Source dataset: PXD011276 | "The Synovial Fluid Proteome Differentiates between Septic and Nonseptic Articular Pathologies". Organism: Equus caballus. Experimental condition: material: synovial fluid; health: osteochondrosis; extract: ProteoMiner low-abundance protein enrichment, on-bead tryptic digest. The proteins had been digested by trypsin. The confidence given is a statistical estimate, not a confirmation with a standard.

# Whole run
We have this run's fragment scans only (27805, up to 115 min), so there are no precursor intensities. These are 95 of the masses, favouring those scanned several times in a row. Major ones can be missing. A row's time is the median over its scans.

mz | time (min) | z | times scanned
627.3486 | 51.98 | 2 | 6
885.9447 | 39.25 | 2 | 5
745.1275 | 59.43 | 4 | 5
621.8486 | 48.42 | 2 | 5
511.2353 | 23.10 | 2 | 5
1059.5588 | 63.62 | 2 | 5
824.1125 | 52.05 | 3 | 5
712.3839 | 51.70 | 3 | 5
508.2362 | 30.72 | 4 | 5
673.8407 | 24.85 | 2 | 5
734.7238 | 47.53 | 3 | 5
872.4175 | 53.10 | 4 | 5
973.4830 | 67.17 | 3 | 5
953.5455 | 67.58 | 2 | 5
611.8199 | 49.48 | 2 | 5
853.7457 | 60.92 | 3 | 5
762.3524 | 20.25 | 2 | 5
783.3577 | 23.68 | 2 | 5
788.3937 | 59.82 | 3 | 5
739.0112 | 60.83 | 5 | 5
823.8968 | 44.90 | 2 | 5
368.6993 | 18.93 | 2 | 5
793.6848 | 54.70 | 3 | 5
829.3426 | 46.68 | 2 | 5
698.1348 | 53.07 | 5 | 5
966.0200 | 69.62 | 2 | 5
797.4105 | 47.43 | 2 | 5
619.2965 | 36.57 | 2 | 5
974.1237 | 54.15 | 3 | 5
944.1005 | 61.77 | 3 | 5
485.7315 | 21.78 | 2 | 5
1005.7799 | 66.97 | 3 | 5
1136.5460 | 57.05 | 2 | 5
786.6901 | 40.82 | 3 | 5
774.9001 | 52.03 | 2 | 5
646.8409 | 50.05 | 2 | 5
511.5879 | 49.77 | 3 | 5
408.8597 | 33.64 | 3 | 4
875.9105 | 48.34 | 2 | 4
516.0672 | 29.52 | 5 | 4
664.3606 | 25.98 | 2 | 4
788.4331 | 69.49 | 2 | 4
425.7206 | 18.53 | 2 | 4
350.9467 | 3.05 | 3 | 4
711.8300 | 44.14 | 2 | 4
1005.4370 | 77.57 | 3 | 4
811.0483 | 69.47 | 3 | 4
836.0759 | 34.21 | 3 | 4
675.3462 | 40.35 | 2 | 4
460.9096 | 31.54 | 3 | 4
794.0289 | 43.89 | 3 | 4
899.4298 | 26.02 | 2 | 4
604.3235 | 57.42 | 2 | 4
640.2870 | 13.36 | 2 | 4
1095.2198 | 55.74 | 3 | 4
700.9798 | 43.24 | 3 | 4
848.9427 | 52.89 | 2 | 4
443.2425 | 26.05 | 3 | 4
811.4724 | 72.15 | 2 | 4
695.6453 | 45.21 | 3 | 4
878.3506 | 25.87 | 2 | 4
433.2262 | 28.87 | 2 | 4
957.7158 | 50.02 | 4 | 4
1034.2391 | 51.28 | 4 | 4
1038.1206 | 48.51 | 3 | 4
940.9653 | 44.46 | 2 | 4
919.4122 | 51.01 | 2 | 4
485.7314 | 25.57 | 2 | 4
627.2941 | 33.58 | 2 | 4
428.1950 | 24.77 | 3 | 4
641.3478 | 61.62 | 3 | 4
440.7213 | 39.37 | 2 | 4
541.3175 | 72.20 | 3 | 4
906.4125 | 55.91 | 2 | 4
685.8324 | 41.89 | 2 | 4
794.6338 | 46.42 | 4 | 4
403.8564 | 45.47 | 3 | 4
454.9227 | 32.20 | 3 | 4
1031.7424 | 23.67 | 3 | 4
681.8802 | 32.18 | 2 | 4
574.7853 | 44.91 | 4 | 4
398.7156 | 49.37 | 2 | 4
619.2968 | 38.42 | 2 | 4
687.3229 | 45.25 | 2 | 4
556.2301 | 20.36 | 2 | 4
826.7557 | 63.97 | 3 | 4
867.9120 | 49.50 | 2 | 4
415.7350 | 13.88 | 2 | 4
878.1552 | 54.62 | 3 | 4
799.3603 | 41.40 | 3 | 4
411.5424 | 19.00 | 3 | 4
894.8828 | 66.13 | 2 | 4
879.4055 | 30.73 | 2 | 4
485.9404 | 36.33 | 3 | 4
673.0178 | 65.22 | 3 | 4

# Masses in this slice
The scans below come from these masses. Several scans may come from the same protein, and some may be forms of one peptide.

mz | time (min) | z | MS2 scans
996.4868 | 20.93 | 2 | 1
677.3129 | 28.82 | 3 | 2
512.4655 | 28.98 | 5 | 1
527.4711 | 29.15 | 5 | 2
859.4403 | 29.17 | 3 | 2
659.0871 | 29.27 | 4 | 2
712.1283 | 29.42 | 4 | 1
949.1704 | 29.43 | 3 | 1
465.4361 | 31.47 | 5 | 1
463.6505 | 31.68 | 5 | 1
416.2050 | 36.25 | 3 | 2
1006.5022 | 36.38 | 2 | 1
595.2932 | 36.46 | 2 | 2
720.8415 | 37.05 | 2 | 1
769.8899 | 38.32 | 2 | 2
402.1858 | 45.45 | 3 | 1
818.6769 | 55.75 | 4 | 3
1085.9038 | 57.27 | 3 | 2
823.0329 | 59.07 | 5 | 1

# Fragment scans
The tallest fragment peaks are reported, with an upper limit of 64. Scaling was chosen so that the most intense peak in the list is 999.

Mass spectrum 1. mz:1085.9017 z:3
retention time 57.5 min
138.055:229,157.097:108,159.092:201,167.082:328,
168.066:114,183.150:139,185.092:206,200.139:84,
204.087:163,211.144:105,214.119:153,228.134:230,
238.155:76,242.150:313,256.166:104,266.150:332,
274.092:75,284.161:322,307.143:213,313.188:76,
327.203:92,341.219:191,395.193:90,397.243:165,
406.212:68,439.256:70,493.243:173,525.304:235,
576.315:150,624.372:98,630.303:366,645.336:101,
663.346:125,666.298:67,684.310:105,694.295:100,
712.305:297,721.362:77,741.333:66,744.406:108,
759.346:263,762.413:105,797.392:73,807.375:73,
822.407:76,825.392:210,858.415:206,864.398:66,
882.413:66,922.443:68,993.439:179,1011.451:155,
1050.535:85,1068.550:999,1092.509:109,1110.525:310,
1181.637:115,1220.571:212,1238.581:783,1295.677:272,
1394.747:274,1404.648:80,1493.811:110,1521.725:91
First choice: ETWTGHIGEVQPSVLQVVNLPIVEHSVC[Carbamidomethyl]K, near certain, 99%
Labelled peaks: int PS-CO = 157.10 | imm W = 159.09 | int PS-H2O = 167.08 | int LP-CO = 183.15 | int PS = 185.09 | int VQ-CO = 200.14 | int LP = 211.14 | int VN = 214.12 | int VQ = 228.13 | int LQ = 242.15 | int PSV-H2O = 266.15 | int PSV = 284.16 | y2+ = 307.14 | int VVN = 313.19 | int QVV = 327.20 | int VLQ = 341.22 | int PSVL = 397.24 | y3+ = 406.21 | int PIVE = 439.26 | y4+ = 493.24 | int PSVLQ = 525.30 | int PIVEH = 576.32 | int PSVLQV = 624.37 | y5+ = 630.30 | int PIVEHS = 663.35 | a6+ = 684.31 | b6-H2O+ = 694.30 | b6+ = 712.31 | y6-H2O+ = 741.33 | y6+ = 759.35 | a7+ = 797.39 | b7-H2O+ = 807.38 | b7+ = 825.39 | y7+ = 858.42 | b8-H2O+ = 864.40 | b8+ = 882.41 | b9-H2O+ = 993.44 | b9+ = 1011.45 | y9-H2O+ = 1050.54 | y9+ = 1068.55 | b10-H2O+ = 1092.51 | b10+ = 1110.53 | y10+ = 1181.64 | b11-H2O+ = 1220.57 | b11+ = 1238.58 | y11+ = 1295.68 | y12+ = 1394.75 | b13-H2O+ = 1404.65 | y13+ = 1493.81 | b14+ = 1521.73

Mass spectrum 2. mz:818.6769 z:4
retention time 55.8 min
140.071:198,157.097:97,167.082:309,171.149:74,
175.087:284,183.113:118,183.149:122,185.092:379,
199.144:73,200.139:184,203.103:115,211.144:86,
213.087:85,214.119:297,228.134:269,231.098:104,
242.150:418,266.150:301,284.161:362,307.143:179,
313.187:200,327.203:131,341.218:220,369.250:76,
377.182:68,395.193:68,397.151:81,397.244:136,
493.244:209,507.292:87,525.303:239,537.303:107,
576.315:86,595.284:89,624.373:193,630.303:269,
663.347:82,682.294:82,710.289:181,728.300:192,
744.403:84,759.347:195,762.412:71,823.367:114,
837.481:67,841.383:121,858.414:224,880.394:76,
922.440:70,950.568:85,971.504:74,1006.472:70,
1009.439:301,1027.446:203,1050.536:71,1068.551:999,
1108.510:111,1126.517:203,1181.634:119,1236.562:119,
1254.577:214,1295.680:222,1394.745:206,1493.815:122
Against scan 1, this peptide measures about 16.00 Da heavier. Recurring here: that scan's y5+, y6+, y7+, y9+, y10+, y11+, y12+ and y13+. Shifted by that mass: that scan's b6+ to 728.30, b7+ to 841.38, b9+ to 1027.45, b10+ to 1126.52, b11+ to 1254.58.
First choice: ETW[Oxidation]TGHIGEVQPSVLQVVNLPIVEHSVC[Carbamidomethyl]K, likely, 65% or ETWTGH[Oxidation]IGEVQPSVLQVVNLPIVEHSVC[Carbamidomethyl]K, long shot, 10%
The fragments leave the site open.
Labelled peaks (first sequence): int PS-CO = 157.10 | int PS-H2O = 167.08 | int VV-CO = 171.15 | int LP-CO = 183.15 | int PS = 185.09 | int VV = 199.14 | int VQ-CO = 200.14 | a2+ = 203.10 | int LP = 211.14 | b2-H2O+ = 213.09 | int VN = 214.12 | int VQ = 228.13 | b2+ = 231.10 | int LQ = 242.15 | int PSV-H2O = 266.15 | int PSV = 284.16 | y2+ = 307.14 | int VVN = 313.19 | int QVV = 327.20 | int VLQ = 341.22 | int PSVL = 397.24 | y4+ = 493.24 | int PSVLQ = 525.30 | int PIVEH = 576.32 | int PSVLQV = 624.37 | y5+ = 630.30 | int PIVEHS = 663.35 | b6-H2O+ = 710.29 | b6+ = 728.30 | y6+ = 759.35 | b7-H2O+ = 823.37 | b7+ = 841.38 | y7+ = 858.41 | b8-H2O+ = 880.39 | y8+ = 971.50 | b9-H2O+ = 1009.44 | b9+ = 1027.45 | y9-H2O+ = 1050.54 | y9+ = 1068.55 | b10-H2O+ = 1108.51 | b10+ = 1126.52 | y10+ = 1181.63 | b11-H2O+ = 1236.56 | b11+ = 1254.58 | y11+ = 1295.68 | y12+ = 1394.75 | y13+ = 1493.82

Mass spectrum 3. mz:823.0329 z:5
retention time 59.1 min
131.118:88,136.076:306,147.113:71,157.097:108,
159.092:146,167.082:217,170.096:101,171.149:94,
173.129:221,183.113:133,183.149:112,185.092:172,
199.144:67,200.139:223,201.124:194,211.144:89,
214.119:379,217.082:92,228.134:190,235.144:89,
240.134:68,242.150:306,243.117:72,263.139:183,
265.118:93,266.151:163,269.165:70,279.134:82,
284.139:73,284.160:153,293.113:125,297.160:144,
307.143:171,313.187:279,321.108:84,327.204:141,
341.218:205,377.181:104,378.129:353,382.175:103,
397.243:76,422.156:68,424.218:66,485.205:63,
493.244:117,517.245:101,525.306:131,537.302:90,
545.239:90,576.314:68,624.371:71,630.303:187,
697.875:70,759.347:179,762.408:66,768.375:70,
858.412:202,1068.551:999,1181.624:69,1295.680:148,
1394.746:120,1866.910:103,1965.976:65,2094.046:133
Compared with scan 1, the neutral mass is about 855.44 Da heavier. Shared peaks include scan 1's y4+, y5+, y6+, y7+, y9+, y10+, y11+ and y12+. Shifted by that mass: that scan's b9+ to 1866.91 (b17+ here), b10+ to 1965.98 (b18+ here), b11+ to 2094.05 (b19+ here).
First choice: VTGWGNLKETWTGHIGEVQPSVLQVVNLPIVEHSVC[Carbamidomethyl]K, very likely, 90%
Labelled peaks: y1+ = 147.11 | imm W = 159.09 | a2+ = 173.13 | b2-H2O+ = 183.11 | b2+ = 201.12 | b3-H2O+ = 240.13 | int PSV-H2O = 266.15 | int PSV = 284.16 | y2+ = 307.14 | int VVN = 313.19 | int QVV = 327.20 | int VLQ = 341.22 | int PSVL = 397.24 | y4+ = 493.24 | int PSVLQ = 525.31 | int PIVEH = 576.31 | int PSVLQV = 624.37 | y5+ = 630.30 | y12++ = 697.88 | y6+ = 759.35 | y7+ = 858.41 | y9+ = 1068.55 | y10+ = 1181.62 | y11+ = 1295.68 | y12+ = 1394.75 | b17+ = 1866.91 | b18+ = 1965.98 | b19+ = 2094.05

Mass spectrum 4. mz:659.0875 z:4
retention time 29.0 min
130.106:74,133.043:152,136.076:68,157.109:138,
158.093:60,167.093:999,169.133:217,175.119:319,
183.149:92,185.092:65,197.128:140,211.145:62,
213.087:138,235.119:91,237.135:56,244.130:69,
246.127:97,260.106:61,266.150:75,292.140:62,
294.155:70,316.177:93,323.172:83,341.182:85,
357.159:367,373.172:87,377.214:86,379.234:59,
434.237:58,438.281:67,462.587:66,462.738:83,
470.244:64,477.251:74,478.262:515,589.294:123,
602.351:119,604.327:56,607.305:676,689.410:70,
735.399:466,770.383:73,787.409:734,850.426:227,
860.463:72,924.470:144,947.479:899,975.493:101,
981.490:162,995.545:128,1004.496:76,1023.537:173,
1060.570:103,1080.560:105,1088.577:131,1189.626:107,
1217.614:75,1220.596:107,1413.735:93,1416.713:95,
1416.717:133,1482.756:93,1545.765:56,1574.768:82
First choice: RPIAFSDHVH[Carbamidomethyl]PVC[Carbamidomethyl]LPDKETTTR, likely, 70%
Labelled peaks: imm C(cam) = 133.04 | y1-H2O+ = 157.11 | y1-NH3+ = 158.09 | int PV-CO = 169.13 | y1+ = 175.12 | int PI-CO = 183.15 | int PD-CO = 185.09 | int PV = 197.13 | int PI = 211.15 | int PD = 213.09 | b2-NH3+ = 237.14 | int DK = 244.13 | int VC[Carbamidomethyl] = 260.11 | int H[Carbamidomethyl]P = 292.14 | int VH[Carbamidomethyl] = 294.16 | int PDK = 341.18 | int PVC[Carbamidomethyl] = 357.16 | int DKE = 373.17 | y3+ = 377.21 | b4+ = 438.28 | b8++ = 462.74 | int PVC[Carbamidomethyl]L = 470.24 | y4+ = 478.26 | y5-H2O+ = 589.29 | y5+ = 607.31 | y6+ = 735.40 | b7-NH3+ = 770.38 | b7+ = 787.41 | y7+ = 850.43 | b8+ = 924.47 | y8+ = 947.48 | a9+ = 995.55 | b9+ = 1023.54 | y9+ = 1060.57 | a10+ = 1189.63 | b10+ = 1217.61 | y10+ = 1220.60 | b12+ = 1413.74 | y12+ = 1416.72

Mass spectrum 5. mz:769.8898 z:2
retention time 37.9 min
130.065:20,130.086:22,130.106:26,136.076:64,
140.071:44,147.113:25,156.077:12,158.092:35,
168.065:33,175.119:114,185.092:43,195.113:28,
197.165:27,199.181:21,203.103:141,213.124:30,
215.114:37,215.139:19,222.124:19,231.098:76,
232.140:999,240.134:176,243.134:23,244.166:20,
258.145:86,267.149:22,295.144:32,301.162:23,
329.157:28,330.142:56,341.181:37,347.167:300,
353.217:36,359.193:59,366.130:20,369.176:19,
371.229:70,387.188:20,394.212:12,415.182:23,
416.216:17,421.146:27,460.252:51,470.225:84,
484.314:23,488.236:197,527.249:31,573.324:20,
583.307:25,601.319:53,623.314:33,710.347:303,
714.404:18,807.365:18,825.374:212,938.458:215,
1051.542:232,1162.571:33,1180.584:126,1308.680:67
First choice: TEKELLDSYIDGR, near certain, 99%
Labelled peaks: imm Y = 136.08 | y1-NH3+ = 158.09 | y1+ = 175.12 | a2+ = 203.10 | y2-NH3+ = 215.11 | int EL-CO = 215.14 | b2+ = 231.10 | y2+ = 232.14 | int EK-H2O = 240.13 | int EL = 243.13 | int EK = 258.15 | y3-H2O+ = 329.16 | y3-NH3+ = 330.14 | b3-H2O+ = 341.18 | y3+ = 347.17 | int KEL-H2O = 353.22 | b3+ = 359.19 | int DSY = 366.13 | int EKE-H2O = 369.18 | int KEL = 371.23 | int EKE = 387.19 | y4+ = 460.25 | b4-H2O+ = 470.23 | int KELL = 484.31 | b4+ = 488.24 | a5+ = 573.32 | b5-H2O+ = 583.31 | b5+ = 601.32 | y5+ = 623.31 | y6+ = 710.35 | b6+ = 714.40 | y7-H2O+ = 807.37 | y7+ = 825.37 | y8+ = 938.46 | y9+ = 1051.54 | y10-H2O+ = 1162.57 | y10+ = 1180.58 | y11+ = 1308.68

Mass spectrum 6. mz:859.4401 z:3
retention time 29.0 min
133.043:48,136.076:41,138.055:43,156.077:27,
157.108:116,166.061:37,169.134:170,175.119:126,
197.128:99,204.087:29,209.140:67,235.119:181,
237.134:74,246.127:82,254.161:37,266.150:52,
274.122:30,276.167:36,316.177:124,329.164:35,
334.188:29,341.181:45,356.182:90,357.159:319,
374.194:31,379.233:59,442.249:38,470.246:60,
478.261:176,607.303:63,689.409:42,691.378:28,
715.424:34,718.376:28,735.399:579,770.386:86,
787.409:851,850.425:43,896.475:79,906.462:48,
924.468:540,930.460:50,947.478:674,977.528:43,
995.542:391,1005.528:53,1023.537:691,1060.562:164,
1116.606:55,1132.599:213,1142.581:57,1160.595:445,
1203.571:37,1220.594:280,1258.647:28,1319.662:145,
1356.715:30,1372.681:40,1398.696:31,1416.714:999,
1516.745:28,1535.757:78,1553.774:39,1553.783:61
First choice: RPIAFSDHVHPVC[Carbamidomethyl]LPDKETTTR, near certain, 99%
Labelled peaks: imm C(cam) = 133.04 | y1-H2O+ = 157.11 | int PV-CO = 169.13 | y1+ = 175.12 | int PV = 197.13 | int HP = 235.12 | b2-NH3+ = 237.13 | int C[Carbamidomethyl]L-CO = 246.13 | b2+ = 254.16 | int C[Carbamidomethyl]L = 274.12 | y2+ = 276.17 | int VHP = 334.19 | int PDK = 341.18 | int PVC[Carbamidomethyl] = 357.16 | int HVH = 374.19 | int PVC[Carbamidomethyl]L = 470.25 | y4+ = 478.26 | y5+ = 607.30 | y6-NH3+ = 718.38 | y6+ = 735.40 | b7-NH3+ = 770.39 | b7+ = 787.41 | y7+ = 850.43 | a8+ = 896.48 | b8-H2O+ = 906.46 | b8+ = 924.47 | y8-NH3+ = 930.46 | y8+ = 947.48 | a9+ = 995.54 | b9-H2O+ = 1005.53 | b9+ = 1023.54 | y9+ = 1060.56 | a10+ = 1132.60 | b10-H2O+ = 1142.58 | b10+ = 1160.60 | y10-NH3+ = 1203.57 | y10+ = 1220.59 | y11+ = 1319.66 | b12+ = 1356.72 | y12-H2O+ = 1398.70 | y12+ = 1416.71 | b13+ = 1516.75 | y13-H2O+ = 1535.76 | y13+ = 1553.77

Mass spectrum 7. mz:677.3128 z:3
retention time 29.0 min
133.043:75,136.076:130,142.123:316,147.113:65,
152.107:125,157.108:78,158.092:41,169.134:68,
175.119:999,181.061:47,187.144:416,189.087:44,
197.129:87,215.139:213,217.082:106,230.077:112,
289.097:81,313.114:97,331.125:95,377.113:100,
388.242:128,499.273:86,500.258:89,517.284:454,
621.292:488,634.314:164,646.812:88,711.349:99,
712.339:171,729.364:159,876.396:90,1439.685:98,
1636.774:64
First choice: ITDNM[Oxidation]FC[Carbamidomethyl]AGFKPDEGRR, very likely, 90%
Labelled peaks: imm C(cam) = 133.04 | y1-H2O+ = 157.11 | y1-NH3+ = 158.09 | y1+ = 175.12 | a2+ = 187.14 | int TD-CO = 189.09 | b2-H2O+ = 197.13 | b2+ = 215.14 | int TD = 217.08 | int DN = 230.08 | int C[Carbamidomethyl]AG = 289.10 | int TDN-H2O = 313.11 | int TDN = 331.13 | int DNM[Oxidation] = 377.11 | y3+ = 388.24 | y4-H2O+ = 499.27 | y4-NH3+ = 500.26 | y4+ = 517.28 | y11++ = 646.81 | y6-H2O+ = 711.35 | y6-NH3+ = 712.34 | y6+ = 729.36 | y12+ = 1439.69 | y14-CH4SO+ = 1636.77

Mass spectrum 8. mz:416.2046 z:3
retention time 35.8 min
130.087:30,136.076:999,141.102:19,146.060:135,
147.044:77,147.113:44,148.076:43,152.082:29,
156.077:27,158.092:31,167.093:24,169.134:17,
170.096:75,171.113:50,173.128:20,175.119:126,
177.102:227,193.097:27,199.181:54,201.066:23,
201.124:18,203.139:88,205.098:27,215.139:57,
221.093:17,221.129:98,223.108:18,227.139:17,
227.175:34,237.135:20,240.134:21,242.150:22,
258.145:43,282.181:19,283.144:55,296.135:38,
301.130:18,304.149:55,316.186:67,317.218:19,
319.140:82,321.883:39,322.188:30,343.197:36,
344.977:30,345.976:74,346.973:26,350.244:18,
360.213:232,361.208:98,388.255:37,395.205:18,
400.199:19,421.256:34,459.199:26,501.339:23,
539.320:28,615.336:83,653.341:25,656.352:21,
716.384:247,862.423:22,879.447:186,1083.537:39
First choice: YGFYTH[Carbamidomethyl]VFR, very likely, 90%
Labelled peaks: imm Y = 136.08 | y1-NH3+ = 158.09 | y1+ = 175.12 | int GF-CO = 177.10 | a2+ = 193.10 | int GF = 205.10 | b2+ = 221.09 | int TH[Carbamidomethyl] = 296.14 | y2+ = 322.19 | int TH[Carbamidomethyl]V = 395.21 | y3+ = 421.26 | int YTH[Carbamidomethyl] = 459.20 | y4+ = 615.34 | y5+ = 716.38 | y6-NH3+ = 862.42 | y6+ = 879.45 | y8+ = 1083.54

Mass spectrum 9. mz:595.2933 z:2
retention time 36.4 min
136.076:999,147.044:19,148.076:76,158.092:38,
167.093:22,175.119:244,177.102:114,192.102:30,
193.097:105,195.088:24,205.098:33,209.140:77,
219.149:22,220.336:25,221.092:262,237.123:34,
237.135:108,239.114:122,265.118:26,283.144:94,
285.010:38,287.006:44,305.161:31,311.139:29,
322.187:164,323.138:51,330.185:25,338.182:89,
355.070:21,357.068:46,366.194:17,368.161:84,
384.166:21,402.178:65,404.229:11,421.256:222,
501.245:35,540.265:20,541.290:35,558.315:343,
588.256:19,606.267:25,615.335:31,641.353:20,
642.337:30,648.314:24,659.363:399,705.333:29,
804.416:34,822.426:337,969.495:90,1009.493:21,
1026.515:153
Against scan 8, this peptide measures about 57.02 Da lighter. The peaks in common include that scan's b2+, y1+, y2+ and y3+. Moved by the same mass: scan 8's y4+ to 558.32, y5+ to 659.36, y6+ to 822.43, y8+ to 1026.52.
First choice: YGFYTHVFR, near certain, 99%
Labelled peaks: imm Y = 136.08 | y1-NH3+ = 158.09 | y1+ = 175.12 | int GF-CO = 177.10 | a2+ = 193.10 | int GF = 205.10 | int HV-CO = 209.14 | b2+ = 221.09 | int YT-CO = 237.12 | int HV = 237.14 | int TH = 239.11 | int YT = 265.12 | int FY-CO = 283.14 | y2-NH3+ = 305.16 | int FY = 311.14 | y2+ = 322.19 | y5++ = 330.19 | int THV = 338.18 | b3+ = 368.16 | int YTH-H2O = 384.17 | int YTH = 402.18 | y3-NH3+ = 404.23 | y3+ = 421.26 | int YTHV = 501.25 | y4-NH3+ = 541.29 | y4+ = 558.32 | y5-H2O+ = 641.35 | y5-NH3+ = 642.34 | y5+ = 659.36 | y6-H2O+ = 804.42 | y6+ = 822.43 | y7+ = 969.50 | y8-NH3+ = 1009.49 | y8+ = 1026.52

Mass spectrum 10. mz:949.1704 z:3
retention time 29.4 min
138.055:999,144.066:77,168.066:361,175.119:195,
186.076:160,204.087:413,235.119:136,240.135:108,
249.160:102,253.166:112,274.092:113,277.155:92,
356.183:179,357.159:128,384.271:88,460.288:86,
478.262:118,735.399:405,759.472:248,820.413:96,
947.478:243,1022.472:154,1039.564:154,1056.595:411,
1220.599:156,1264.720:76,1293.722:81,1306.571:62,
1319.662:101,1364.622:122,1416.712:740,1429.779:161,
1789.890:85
Compared with scan 6, this peptide measures about 269.19 Da heavier. Recurring here: scan 6's y1+, y4+, y6+, y8+, y10+, y11+ and y12+. Moved by the same mass: that scan's b7+ to 1056.60 (b9+ here), b10+ to 1429.78 (b12+ here).
First choice: LRRPIAFSDHVHPVC[Carbamidomethyl]LPDKETTTR, very likely, 90%
Labelled peaks: y1+ = 175.12 | int HP = 235.12 | b2-NH3+ = 253.17 | int PVC[Carbamidomethyl] = 357.16 | y4+ = 478.26 | y6+ = 735.40 | y8+ = 947.48 | b9-NH3+ = 1039.56 | b9+ = 1056.60 | y10+ = 1220.60 | y11+ = 1319.66 | y12+ = 1416.71 | b12+ = 1429.78 | y15+ = 1789.89

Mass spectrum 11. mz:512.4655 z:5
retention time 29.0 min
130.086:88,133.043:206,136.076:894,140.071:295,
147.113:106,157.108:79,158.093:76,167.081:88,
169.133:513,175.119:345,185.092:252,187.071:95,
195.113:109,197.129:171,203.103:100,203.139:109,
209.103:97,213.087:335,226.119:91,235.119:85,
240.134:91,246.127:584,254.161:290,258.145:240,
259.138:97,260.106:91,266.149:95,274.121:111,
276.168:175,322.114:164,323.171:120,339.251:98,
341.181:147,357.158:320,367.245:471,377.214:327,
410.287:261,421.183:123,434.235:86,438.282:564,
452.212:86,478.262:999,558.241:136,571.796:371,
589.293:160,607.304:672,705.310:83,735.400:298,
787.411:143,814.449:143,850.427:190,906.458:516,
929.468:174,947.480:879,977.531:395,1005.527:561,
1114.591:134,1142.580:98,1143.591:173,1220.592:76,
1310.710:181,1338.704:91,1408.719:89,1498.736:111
First choice: RPIAFS[Dehydrated]DHVHPVC[Carbamidomethyl]LPDKETTTR, long shot, 35% or RPIAFSD[Dehydrated]HVHPVC[Carbamidomethyl]LPDKETTTR, long shot, 30%
The fragments leave the site open.
Labelled peaks (first sequence): imm C(cam) = 133.04 | y1-H2O+ = 157.11 | y1-NH3+ = 158.09 | int PV-CO = 169.13 | y1+ = 175.12 | int PD-CO = 185.09 | int PV = 197.13 | int TT = 203.10 | int PD = 213.09 | int HP = 235.12 | int KE-H2O = 240.13 | int C[Carbamidomethyl]L-CO = 246.13 | b2+ = 254.16 | int KE = 258.15 | y2-NH3+ = 259.14 | int VC[Carbamidomethyl] = 260.11 | int C[Carbamidomethyl]L = 274.12 | y2+ = 276.17 | int S[Dehydrated]DH = 322.11 | a3+ = 339.25 | int PDK = 341.18 | int PVC[Carbamidomethyl] = 357.16 | b3+ = 367.25 | y3+ = 377.21 | a4+ = 410.29 | int S[Dehydrated]DHV = 421.18 | b4+ = 438.28 | y4+ = 478.26 | b10++ = 571.80 | y5-H2O+ = 589.29 | y5+ = 607.30 | y6+ = 735.40 | y7+ = 850.43 | b8+ = 906.46 | y8-H2O+ = 929.47 | y8+ = 947.48 | a9+ = 977.53 | b9+ = 1005.53 | a10+ = 1114.59 | b10+ = 1142.58 | y10+ = 1220.59 | a12+ = 1310.71 | b12+ = 1338.70 | b13+ = 1498.74

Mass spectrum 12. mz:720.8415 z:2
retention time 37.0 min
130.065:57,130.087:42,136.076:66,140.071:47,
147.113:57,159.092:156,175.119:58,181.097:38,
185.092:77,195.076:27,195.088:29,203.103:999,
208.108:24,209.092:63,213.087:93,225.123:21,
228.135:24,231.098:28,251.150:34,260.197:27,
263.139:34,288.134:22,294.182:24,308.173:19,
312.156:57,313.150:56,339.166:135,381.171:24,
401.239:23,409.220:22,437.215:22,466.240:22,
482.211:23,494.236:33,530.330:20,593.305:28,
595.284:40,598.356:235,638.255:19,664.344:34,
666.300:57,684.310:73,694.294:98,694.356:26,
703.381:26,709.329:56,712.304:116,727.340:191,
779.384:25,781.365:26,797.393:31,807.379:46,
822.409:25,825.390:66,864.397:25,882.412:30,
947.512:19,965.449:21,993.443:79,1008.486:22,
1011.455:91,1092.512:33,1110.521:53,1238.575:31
Relative to scan 1, this peptide measures about 1815.01 Da lighter. Recurring here: scan 1's b6+, b7+, b8+, b9+, b10+ and b11+.
First choice: ETWTGHIGEVQPS, near certain, 99%
Labelled peaks: imm W = 159.09 | y2-H2O+ = 185.09 | int GH = 195.09 | y2+ = 203.10 | b2-H2O+ = 213.09 | int VQ = 228.14 | b2+ = 231.10 | int HI = 251.15 | int TW = 288.13 | int GHI = 308.17 | y3-H2O+ = 313.15 | int TGHI = 409.22 | int HIGE = 437.22 | int WTGH = 482.21 | a6+ = 684.31 | b6-H2O+ = 694.29 | b6+ = 712.30 | a7+ = 797.39 | b7-H2O+ = 807.38 | b7+ = 825.39 | b8-H2O+ = 864.40 | b8+ = 882.41 | b9-H2O+ = 993.44 | b9+ = 1011.46 | b10-H2O+ = 1092.51 | b10+ = 1110.52 | b11+ = 1238.58

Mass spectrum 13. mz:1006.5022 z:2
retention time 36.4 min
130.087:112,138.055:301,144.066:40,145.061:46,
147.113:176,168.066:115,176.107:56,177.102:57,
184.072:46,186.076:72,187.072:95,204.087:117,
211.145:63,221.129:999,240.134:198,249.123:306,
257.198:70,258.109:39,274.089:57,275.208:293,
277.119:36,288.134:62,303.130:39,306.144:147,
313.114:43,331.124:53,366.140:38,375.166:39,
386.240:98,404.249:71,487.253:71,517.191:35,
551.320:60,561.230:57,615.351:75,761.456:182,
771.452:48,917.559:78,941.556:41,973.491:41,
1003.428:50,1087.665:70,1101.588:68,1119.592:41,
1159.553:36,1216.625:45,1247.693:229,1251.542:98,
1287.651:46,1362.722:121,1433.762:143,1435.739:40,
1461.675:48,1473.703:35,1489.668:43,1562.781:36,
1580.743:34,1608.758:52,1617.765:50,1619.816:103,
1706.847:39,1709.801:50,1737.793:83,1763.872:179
First choice: TFGSGEADC[Carbamidomethyl]GLRPLFEKK, near certain, 99%
Labelled peaks: y1-NH3+ = 130.09 | int GS = 145.06 | y1+ = 147.11 | int GE = 187.07 | int PL = 211.15 | a2+ = 221.13 | b2+ = 249.12 | y2-H2O+ = 257.20 | int GEA = 258.11 | y2+ = 275.21 | int FE = 277.12 | b3-H2O+ = 288.13 | b3+ = 306.14 | int GSGE = 331.12 | b4-H2O+ = 375.17 | y3-H2O+ = 386.24 | y3+ = 404.25 | int PLFE = 487.25 | y4+ = 551.32 | b6-H2O+ = 561.23 | y10-H2O++ = 615.35 | y6+ = 761.46 | y7+ = 917.56 | y9+ = 1087.67 | y10+ = 1247.69 | b12+ = 1251.54 | y11+ = 1362.72 | y12+ = 1433.76 | b14+ = 1461.68 | a15+ = 1580.74 | b15+ = 1608.76 | y14+ = 1619.82 | y15+ = 1706.85 | a16+ = 1709.80 | b16+ = 1737.79 | y16+ = 1763.87

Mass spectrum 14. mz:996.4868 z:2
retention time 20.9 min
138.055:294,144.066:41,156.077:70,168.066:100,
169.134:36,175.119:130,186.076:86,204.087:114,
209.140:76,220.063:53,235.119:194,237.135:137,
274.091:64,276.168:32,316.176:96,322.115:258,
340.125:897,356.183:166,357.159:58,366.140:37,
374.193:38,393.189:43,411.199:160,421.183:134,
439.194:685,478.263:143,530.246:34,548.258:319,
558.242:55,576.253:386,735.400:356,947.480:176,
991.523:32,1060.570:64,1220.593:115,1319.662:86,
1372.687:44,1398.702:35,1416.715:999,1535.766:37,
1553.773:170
Compared with scan 6, the neutral mass is about 584.34 Da lighter. The peaks in common include scan 6's y4+, y6+, y8+, y9+, y10+, y11+, y12+ and y13+. Moved by the same mass: scan 6's b8+ to 340.13 (b3+ here), b9+ to 439.19 (b4+ here), b10+ to 576.25 (b5+ here).
First choice: SDHVHPVC[Carbamidomethyl]LPDKETTTR, near certain, 99%
Labelled peaks: y1+ = 175.12 | int HV-CO = 209.14 | int HP = 235.12 | int HV = 237.14 | y2+ = 276.17 | b3-H2O+ = 322.12 | b3+ = 340.13 | int PVC[Carbamidomethyl] = 357.16 | int HVH = 374.19 | a4+ = 411.20 | b4-H2O+ = 421.18 | b4+ = 439.19 | y4+ = 478.26 | a5+ = 548.26 | b5-H2O+ = 558.24 | b5+ = 576.25 | y6+ = 735.40 | y8+ = 947.48 | y9+ = 1060.57 | y10+ = 1220.59 | y11+ = 1319.66 | y12-H2O+ = 1398.70 | y12+ = 1416.72 | y13-H2O+ = 1535.77 | y13+ = 1553.77

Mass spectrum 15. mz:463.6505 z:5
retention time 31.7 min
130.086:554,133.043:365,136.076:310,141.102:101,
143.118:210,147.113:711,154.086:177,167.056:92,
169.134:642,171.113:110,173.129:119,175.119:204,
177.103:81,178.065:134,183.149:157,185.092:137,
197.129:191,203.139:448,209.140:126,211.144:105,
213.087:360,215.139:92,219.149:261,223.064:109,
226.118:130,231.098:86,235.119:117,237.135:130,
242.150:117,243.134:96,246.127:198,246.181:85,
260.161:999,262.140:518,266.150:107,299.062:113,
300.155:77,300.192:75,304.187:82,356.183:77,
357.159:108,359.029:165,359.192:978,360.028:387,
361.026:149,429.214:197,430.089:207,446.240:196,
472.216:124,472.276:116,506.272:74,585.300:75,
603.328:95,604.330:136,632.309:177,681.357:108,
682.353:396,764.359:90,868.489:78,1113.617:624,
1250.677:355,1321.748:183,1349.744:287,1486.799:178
First choice: [Carbamidomethyl]-LRRPIAFSDHVHPVC[Carbamidomethyl]LPDK, likely, 75%
Labelled peaks: y1-NH3+ = 130.09 | imm C(cam) = 133.04 | a1+ = 143.12 | y1+ = 147.11 | b1+ = 171.11 | y2+ = 262.14 | int PVC[Carbamidomethyl] = 357.16 | y3+ = 359.19 | y4+ = 472.28 | y5+ = 632.31 | b9+ = 1113.62 | b10+ = 1250.68 | a11+ = 1321.75 | b11+ = 1349.74 | b12+ = 1486.80

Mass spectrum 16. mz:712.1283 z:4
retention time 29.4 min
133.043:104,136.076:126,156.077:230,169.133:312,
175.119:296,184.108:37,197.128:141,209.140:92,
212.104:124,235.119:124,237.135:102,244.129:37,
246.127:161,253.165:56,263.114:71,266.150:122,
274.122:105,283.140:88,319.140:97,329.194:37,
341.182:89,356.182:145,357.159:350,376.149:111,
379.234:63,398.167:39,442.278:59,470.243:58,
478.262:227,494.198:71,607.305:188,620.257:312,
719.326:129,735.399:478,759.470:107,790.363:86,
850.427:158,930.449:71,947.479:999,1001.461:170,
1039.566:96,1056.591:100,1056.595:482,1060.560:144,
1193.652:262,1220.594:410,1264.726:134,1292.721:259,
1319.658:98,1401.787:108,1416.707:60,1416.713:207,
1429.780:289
Same neutral mass as scan 10, in a different charge state and at about the same time. Shared peaks include scan 10's b12+, y1+, y4+, y6+, y8+, y10+, y11+ and y12+.
First choice: LRRPIAFSDHVHPVC[Carbamidomethyl]LPDKETTTR, near certain, 99%
Labelled peaks: imm C(cam) = 133.04 | int PV-CO = 169.13 | y1+ = 175.12 | int PV = 197.13 | int HV-CO = 209.14 | int HP = 235.12 | int HV = 237.14 | int DK = 244.13 | int C[Carbamidomethyl]L-CO = 246.13 | b2-NH3+ = 253.17 | int C[Carbamidomethyl]L = 274.12 | int PDK = 341.18 | int PVC[Carbamidomethyl] = 357.16 | int PVC[Carbamidomethyl]L = 470.24 | y4+ = 478.26 | y5+ = 607.31 | y6+ = 735.40 | y7+ = 850.43 | y8-NH3+ = 930.45 | y8+ = 947.48 | b9-NH3+ = 1039.57 | b9+ = 1056.60 | y9+ = 1060.56 | b10+ = 1193.65 | y10+ = 1220.59 | a11+ = 1264.73 | b11+ = 1292.72 | y11+ = 1319.66 | a12+ = 1401.79 | y12+ = 1416.71 | b12+ = 1429.78

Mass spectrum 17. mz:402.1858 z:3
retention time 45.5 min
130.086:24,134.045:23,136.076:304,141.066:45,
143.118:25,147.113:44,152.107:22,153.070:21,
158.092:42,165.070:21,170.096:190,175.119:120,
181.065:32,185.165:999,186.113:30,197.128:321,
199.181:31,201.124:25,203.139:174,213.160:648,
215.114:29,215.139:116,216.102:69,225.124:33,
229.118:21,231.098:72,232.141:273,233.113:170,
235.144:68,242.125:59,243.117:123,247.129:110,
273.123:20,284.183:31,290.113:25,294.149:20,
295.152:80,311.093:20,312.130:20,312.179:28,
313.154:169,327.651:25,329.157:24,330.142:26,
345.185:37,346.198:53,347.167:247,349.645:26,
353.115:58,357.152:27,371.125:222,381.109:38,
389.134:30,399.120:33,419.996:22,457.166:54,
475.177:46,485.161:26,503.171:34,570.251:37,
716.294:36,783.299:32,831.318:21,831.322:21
First choice: ELLDSYIDGR with an aluminium ion in place of three protons (+23.958 Da) (unlocalised), toss-up, 40%
Labelled peaks: imm Y = 136.08 | y1-NH3+ = 158.09 | y1+ = 175.12 | y2-NH3+ = 215.11 | a2+ = 215.14 | b2-H2O+ = 225.12 | y2+ = 232.14 | y3-H2O+ = 353.12 | y3+ = 371.13 | int SYID[Cation:Al] = 503.17 | y6-H2O+ = 716.29 | y7-H2O+ = 831.32

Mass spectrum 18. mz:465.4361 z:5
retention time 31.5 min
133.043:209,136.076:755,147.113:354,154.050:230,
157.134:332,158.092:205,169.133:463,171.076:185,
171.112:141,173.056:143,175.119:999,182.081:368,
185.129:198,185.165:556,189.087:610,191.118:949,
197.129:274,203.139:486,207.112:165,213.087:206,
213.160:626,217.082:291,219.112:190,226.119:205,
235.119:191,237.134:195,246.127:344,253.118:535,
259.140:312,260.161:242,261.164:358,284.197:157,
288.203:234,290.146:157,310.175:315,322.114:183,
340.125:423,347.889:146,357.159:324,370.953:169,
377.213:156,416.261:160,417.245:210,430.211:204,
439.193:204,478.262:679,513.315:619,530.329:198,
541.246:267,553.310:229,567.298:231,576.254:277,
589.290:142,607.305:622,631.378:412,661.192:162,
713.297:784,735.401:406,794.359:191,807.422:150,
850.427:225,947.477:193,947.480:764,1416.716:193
Against scan 6, this peptide measures about 253.15 Da lighter. Shared peaks include that scan's y1+, y4+, y5+, y6+, y7+, y8+ and y12+.
First choice: IAFSDHVHPVC[Carbamidomethyl]LPDKETTTR, very likely, 90%
Labelled peaks: imm C(cam) = 133.04 | a2+ = 157.13 | y1-NH3+ = 158.09 | y1+ = 175.12 | b2+ = 185.13 | y2-NH3+ = 259.14 | int SDH-H2O = 322.11 | int SDH = 340.13 | int PVC[Carbamidomethyl] = 357.16 | y3+ = 377.21 | int SDHV = 439.19 | y4+ = 478.26 | int PVC[Carbamidomethyl]LP = 567.30 | y5-H2O+ = 589.29 | y5+ = 607.31 | y6+ = 735.40 | y7+ = 850.43 | y8+ = 947.48 | y12+ = 1416.72

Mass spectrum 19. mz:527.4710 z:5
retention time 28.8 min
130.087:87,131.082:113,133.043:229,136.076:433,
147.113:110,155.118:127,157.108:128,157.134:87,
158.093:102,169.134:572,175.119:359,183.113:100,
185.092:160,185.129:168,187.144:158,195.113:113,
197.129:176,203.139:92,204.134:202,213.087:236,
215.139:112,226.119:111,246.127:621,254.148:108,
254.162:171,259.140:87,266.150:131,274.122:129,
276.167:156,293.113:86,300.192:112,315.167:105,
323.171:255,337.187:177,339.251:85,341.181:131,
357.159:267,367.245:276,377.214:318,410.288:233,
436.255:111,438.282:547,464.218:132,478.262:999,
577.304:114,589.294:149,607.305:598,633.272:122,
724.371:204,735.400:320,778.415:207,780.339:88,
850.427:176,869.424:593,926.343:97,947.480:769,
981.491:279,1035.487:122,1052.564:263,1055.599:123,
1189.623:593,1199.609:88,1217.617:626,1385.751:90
Against scan 6, this peptide measures about 57.02 Da heavier. The peaks in common include that scan's b2+, y1+, y2+, y4+, y5+, y6+, y7+ and y8+. Moved by the same mass: that scan's b8+ to 981.49, b10+ to 1217.62.
First choice: RPIAFSDH[Carbamidomethyl]VHPVC[Carbamidomethyl]LPDKETTTR, likely, 65% or RPIAFSDHVH[Carbamidomethyl]PVC[Carbamidomethyl]LPDKETTTR, long shot, 5% or RPIAFSD[Carbamidomethyl]HVHPVC[Carbamidomethyl]LPDKETTTR, long shot, 5%
The fragments leave the site open.
Labelled peaks (first sequence): imm C(cam) = 133.04 | y1-H2O+ = 157.11 | int IA-CO = 157.13 | y1-NH3+ = 158.09 | int PV-CO = 169.13 | y1+ = 175.12 | int PD-CO = 185.09 | int IA = 185.13 | int PV = 197.13 | int PD = 213.09 | int C[Carbamidomethyl]L-CO = 246.13 | b2+ = 254.16 | y2-NH3+ = 259.14 | int C[Carbamidomethyl]L = 274.12 | y2+ = 276.17 | a3+ = 339.25 | int PDK = 341.18 | int PVC[Carbamidomethyl] = 357.16 | b3+ = 367.25 | y3+ = 377.21 | a4+ = 410.29 | b4+ = 438.28 | y4+ = 478.26 | y5-H2O+ = 589.29 | y5+ = 607.31 | y6+ = 735.40 | y7+ = 850.43 | y8+ = 947.48 | b8+ = 981.49 | a10+ = 1189.62 | b10-H2O+ = 1199.61 | b10+ = 1217.62

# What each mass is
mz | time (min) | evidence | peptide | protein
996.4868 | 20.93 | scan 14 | SDHVHPVC[Carbamidomethyl]LPDKETTTR | Prothrombin (F7BFJ1)
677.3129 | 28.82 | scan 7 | ITDNM[Oxidation]FC[Carbamidomethyl]AGFKPDEGRR | Prothrombin (F7BFJ1)
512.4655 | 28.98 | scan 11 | RPIAFS[Dehydrated]DHVHPVC[Carbamidomethyl]LPDKETTTR (only a guess) | Prothrombin (F7BFJ1), if the peptide is right
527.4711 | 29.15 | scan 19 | RPIAFSDH[Carbamidomethyl]VHPVC[Carbamidomethyl]LPDKETTTR (uncertain) | Prothrombin (F7BFJ1), if the peptide is right
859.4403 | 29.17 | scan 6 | RPIAFSDHVHPVC[Carbamidomethyl]LPDKETTTR | Prothrombin (F7BFJ1)
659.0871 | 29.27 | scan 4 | RPIAFSDHVH[Carbamidomethyl]PVC[Carbamidomethyl]LPDKETTTR (uncertain) | Prothrombin (F7BFJ1), if the peptide is right
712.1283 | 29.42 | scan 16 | LRRPIAFSDHVHPVC[Carbamidomethyl]LPDKETTTR | Prothrombin (F7BFJ1)
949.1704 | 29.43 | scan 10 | LRRPIAFSDHVHPVC[Carbamidomethyl]LPDKETTTR | Prothrombin (F7BFJ1)
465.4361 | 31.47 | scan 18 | IAFSDHVHPVC[Carbamidomethyl]LPDKETTTR | Prothrombin (F7BFJ1)
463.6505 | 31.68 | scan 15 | [Carbamidomethyl]-LRRPIAFSDHVHPVC[Carbamidomethyl]LPDK (uncertain) | Prothrombin (F7BFJ1), if the peptide is right
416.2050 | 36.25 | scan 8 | YGFYTH[Carbamidomethyl]VFR | Prothrombin (F7BFJ1)
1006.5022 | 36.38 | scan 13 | TFGSGEADC[Carbamidomethyl]GLRPLFEKK | Prothrombin (F7BFJ1)
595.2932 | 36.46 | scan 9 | YGFYTHVFR | Prothrombin (F7BFJ1)
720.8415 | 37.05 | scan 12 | ETWTGHIGEVQPS | Prothrombin (F7BFJ1)
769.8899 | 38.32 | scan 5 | TEKELLDSYIDGR | Prothrombin (F7BFJ1)
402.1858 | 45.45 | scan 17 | ELLDSYIDGR + an aluminium ion in place of three protons (+23.958 Da) (site open) (only a guess) | Prothrombin (F7BFJ1), if the peptide is right
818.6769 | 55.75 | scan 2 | ETW[Oxidation]TGHIGEVQPSVLQVVNLPIVEHSVC[Carbamidomethyl]K (uncertain) | Prothrombin (F7BFJ1), if the peptide is right
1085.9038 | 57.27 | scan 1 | ETWTGHIGEVQPSVLQVVNLPIVEHSVC[Carbamidomethyl]K | Prothrombin (F7BFJ1)
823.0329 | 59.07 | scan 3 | VTGWGNLKETWTGHIGEVQPSVLQVVNLPIVEHSVC[Carbamidomethyl]K | Prothrombin (F7BFJ1)

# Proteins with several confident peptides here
- Scans 1, 3, 5, 6, 7, 8, 9, 10, 12, 13, 14, 16 and 18: 11 peptides of Prothrombin (F2, F7BFJ1). These scans cover residues 328-345, 351-363, 468-491, 501-537, 544-560 and 600-608 of its 622 residues. Scans 2, 4, 11, 15, 17 and 19 may belong here too.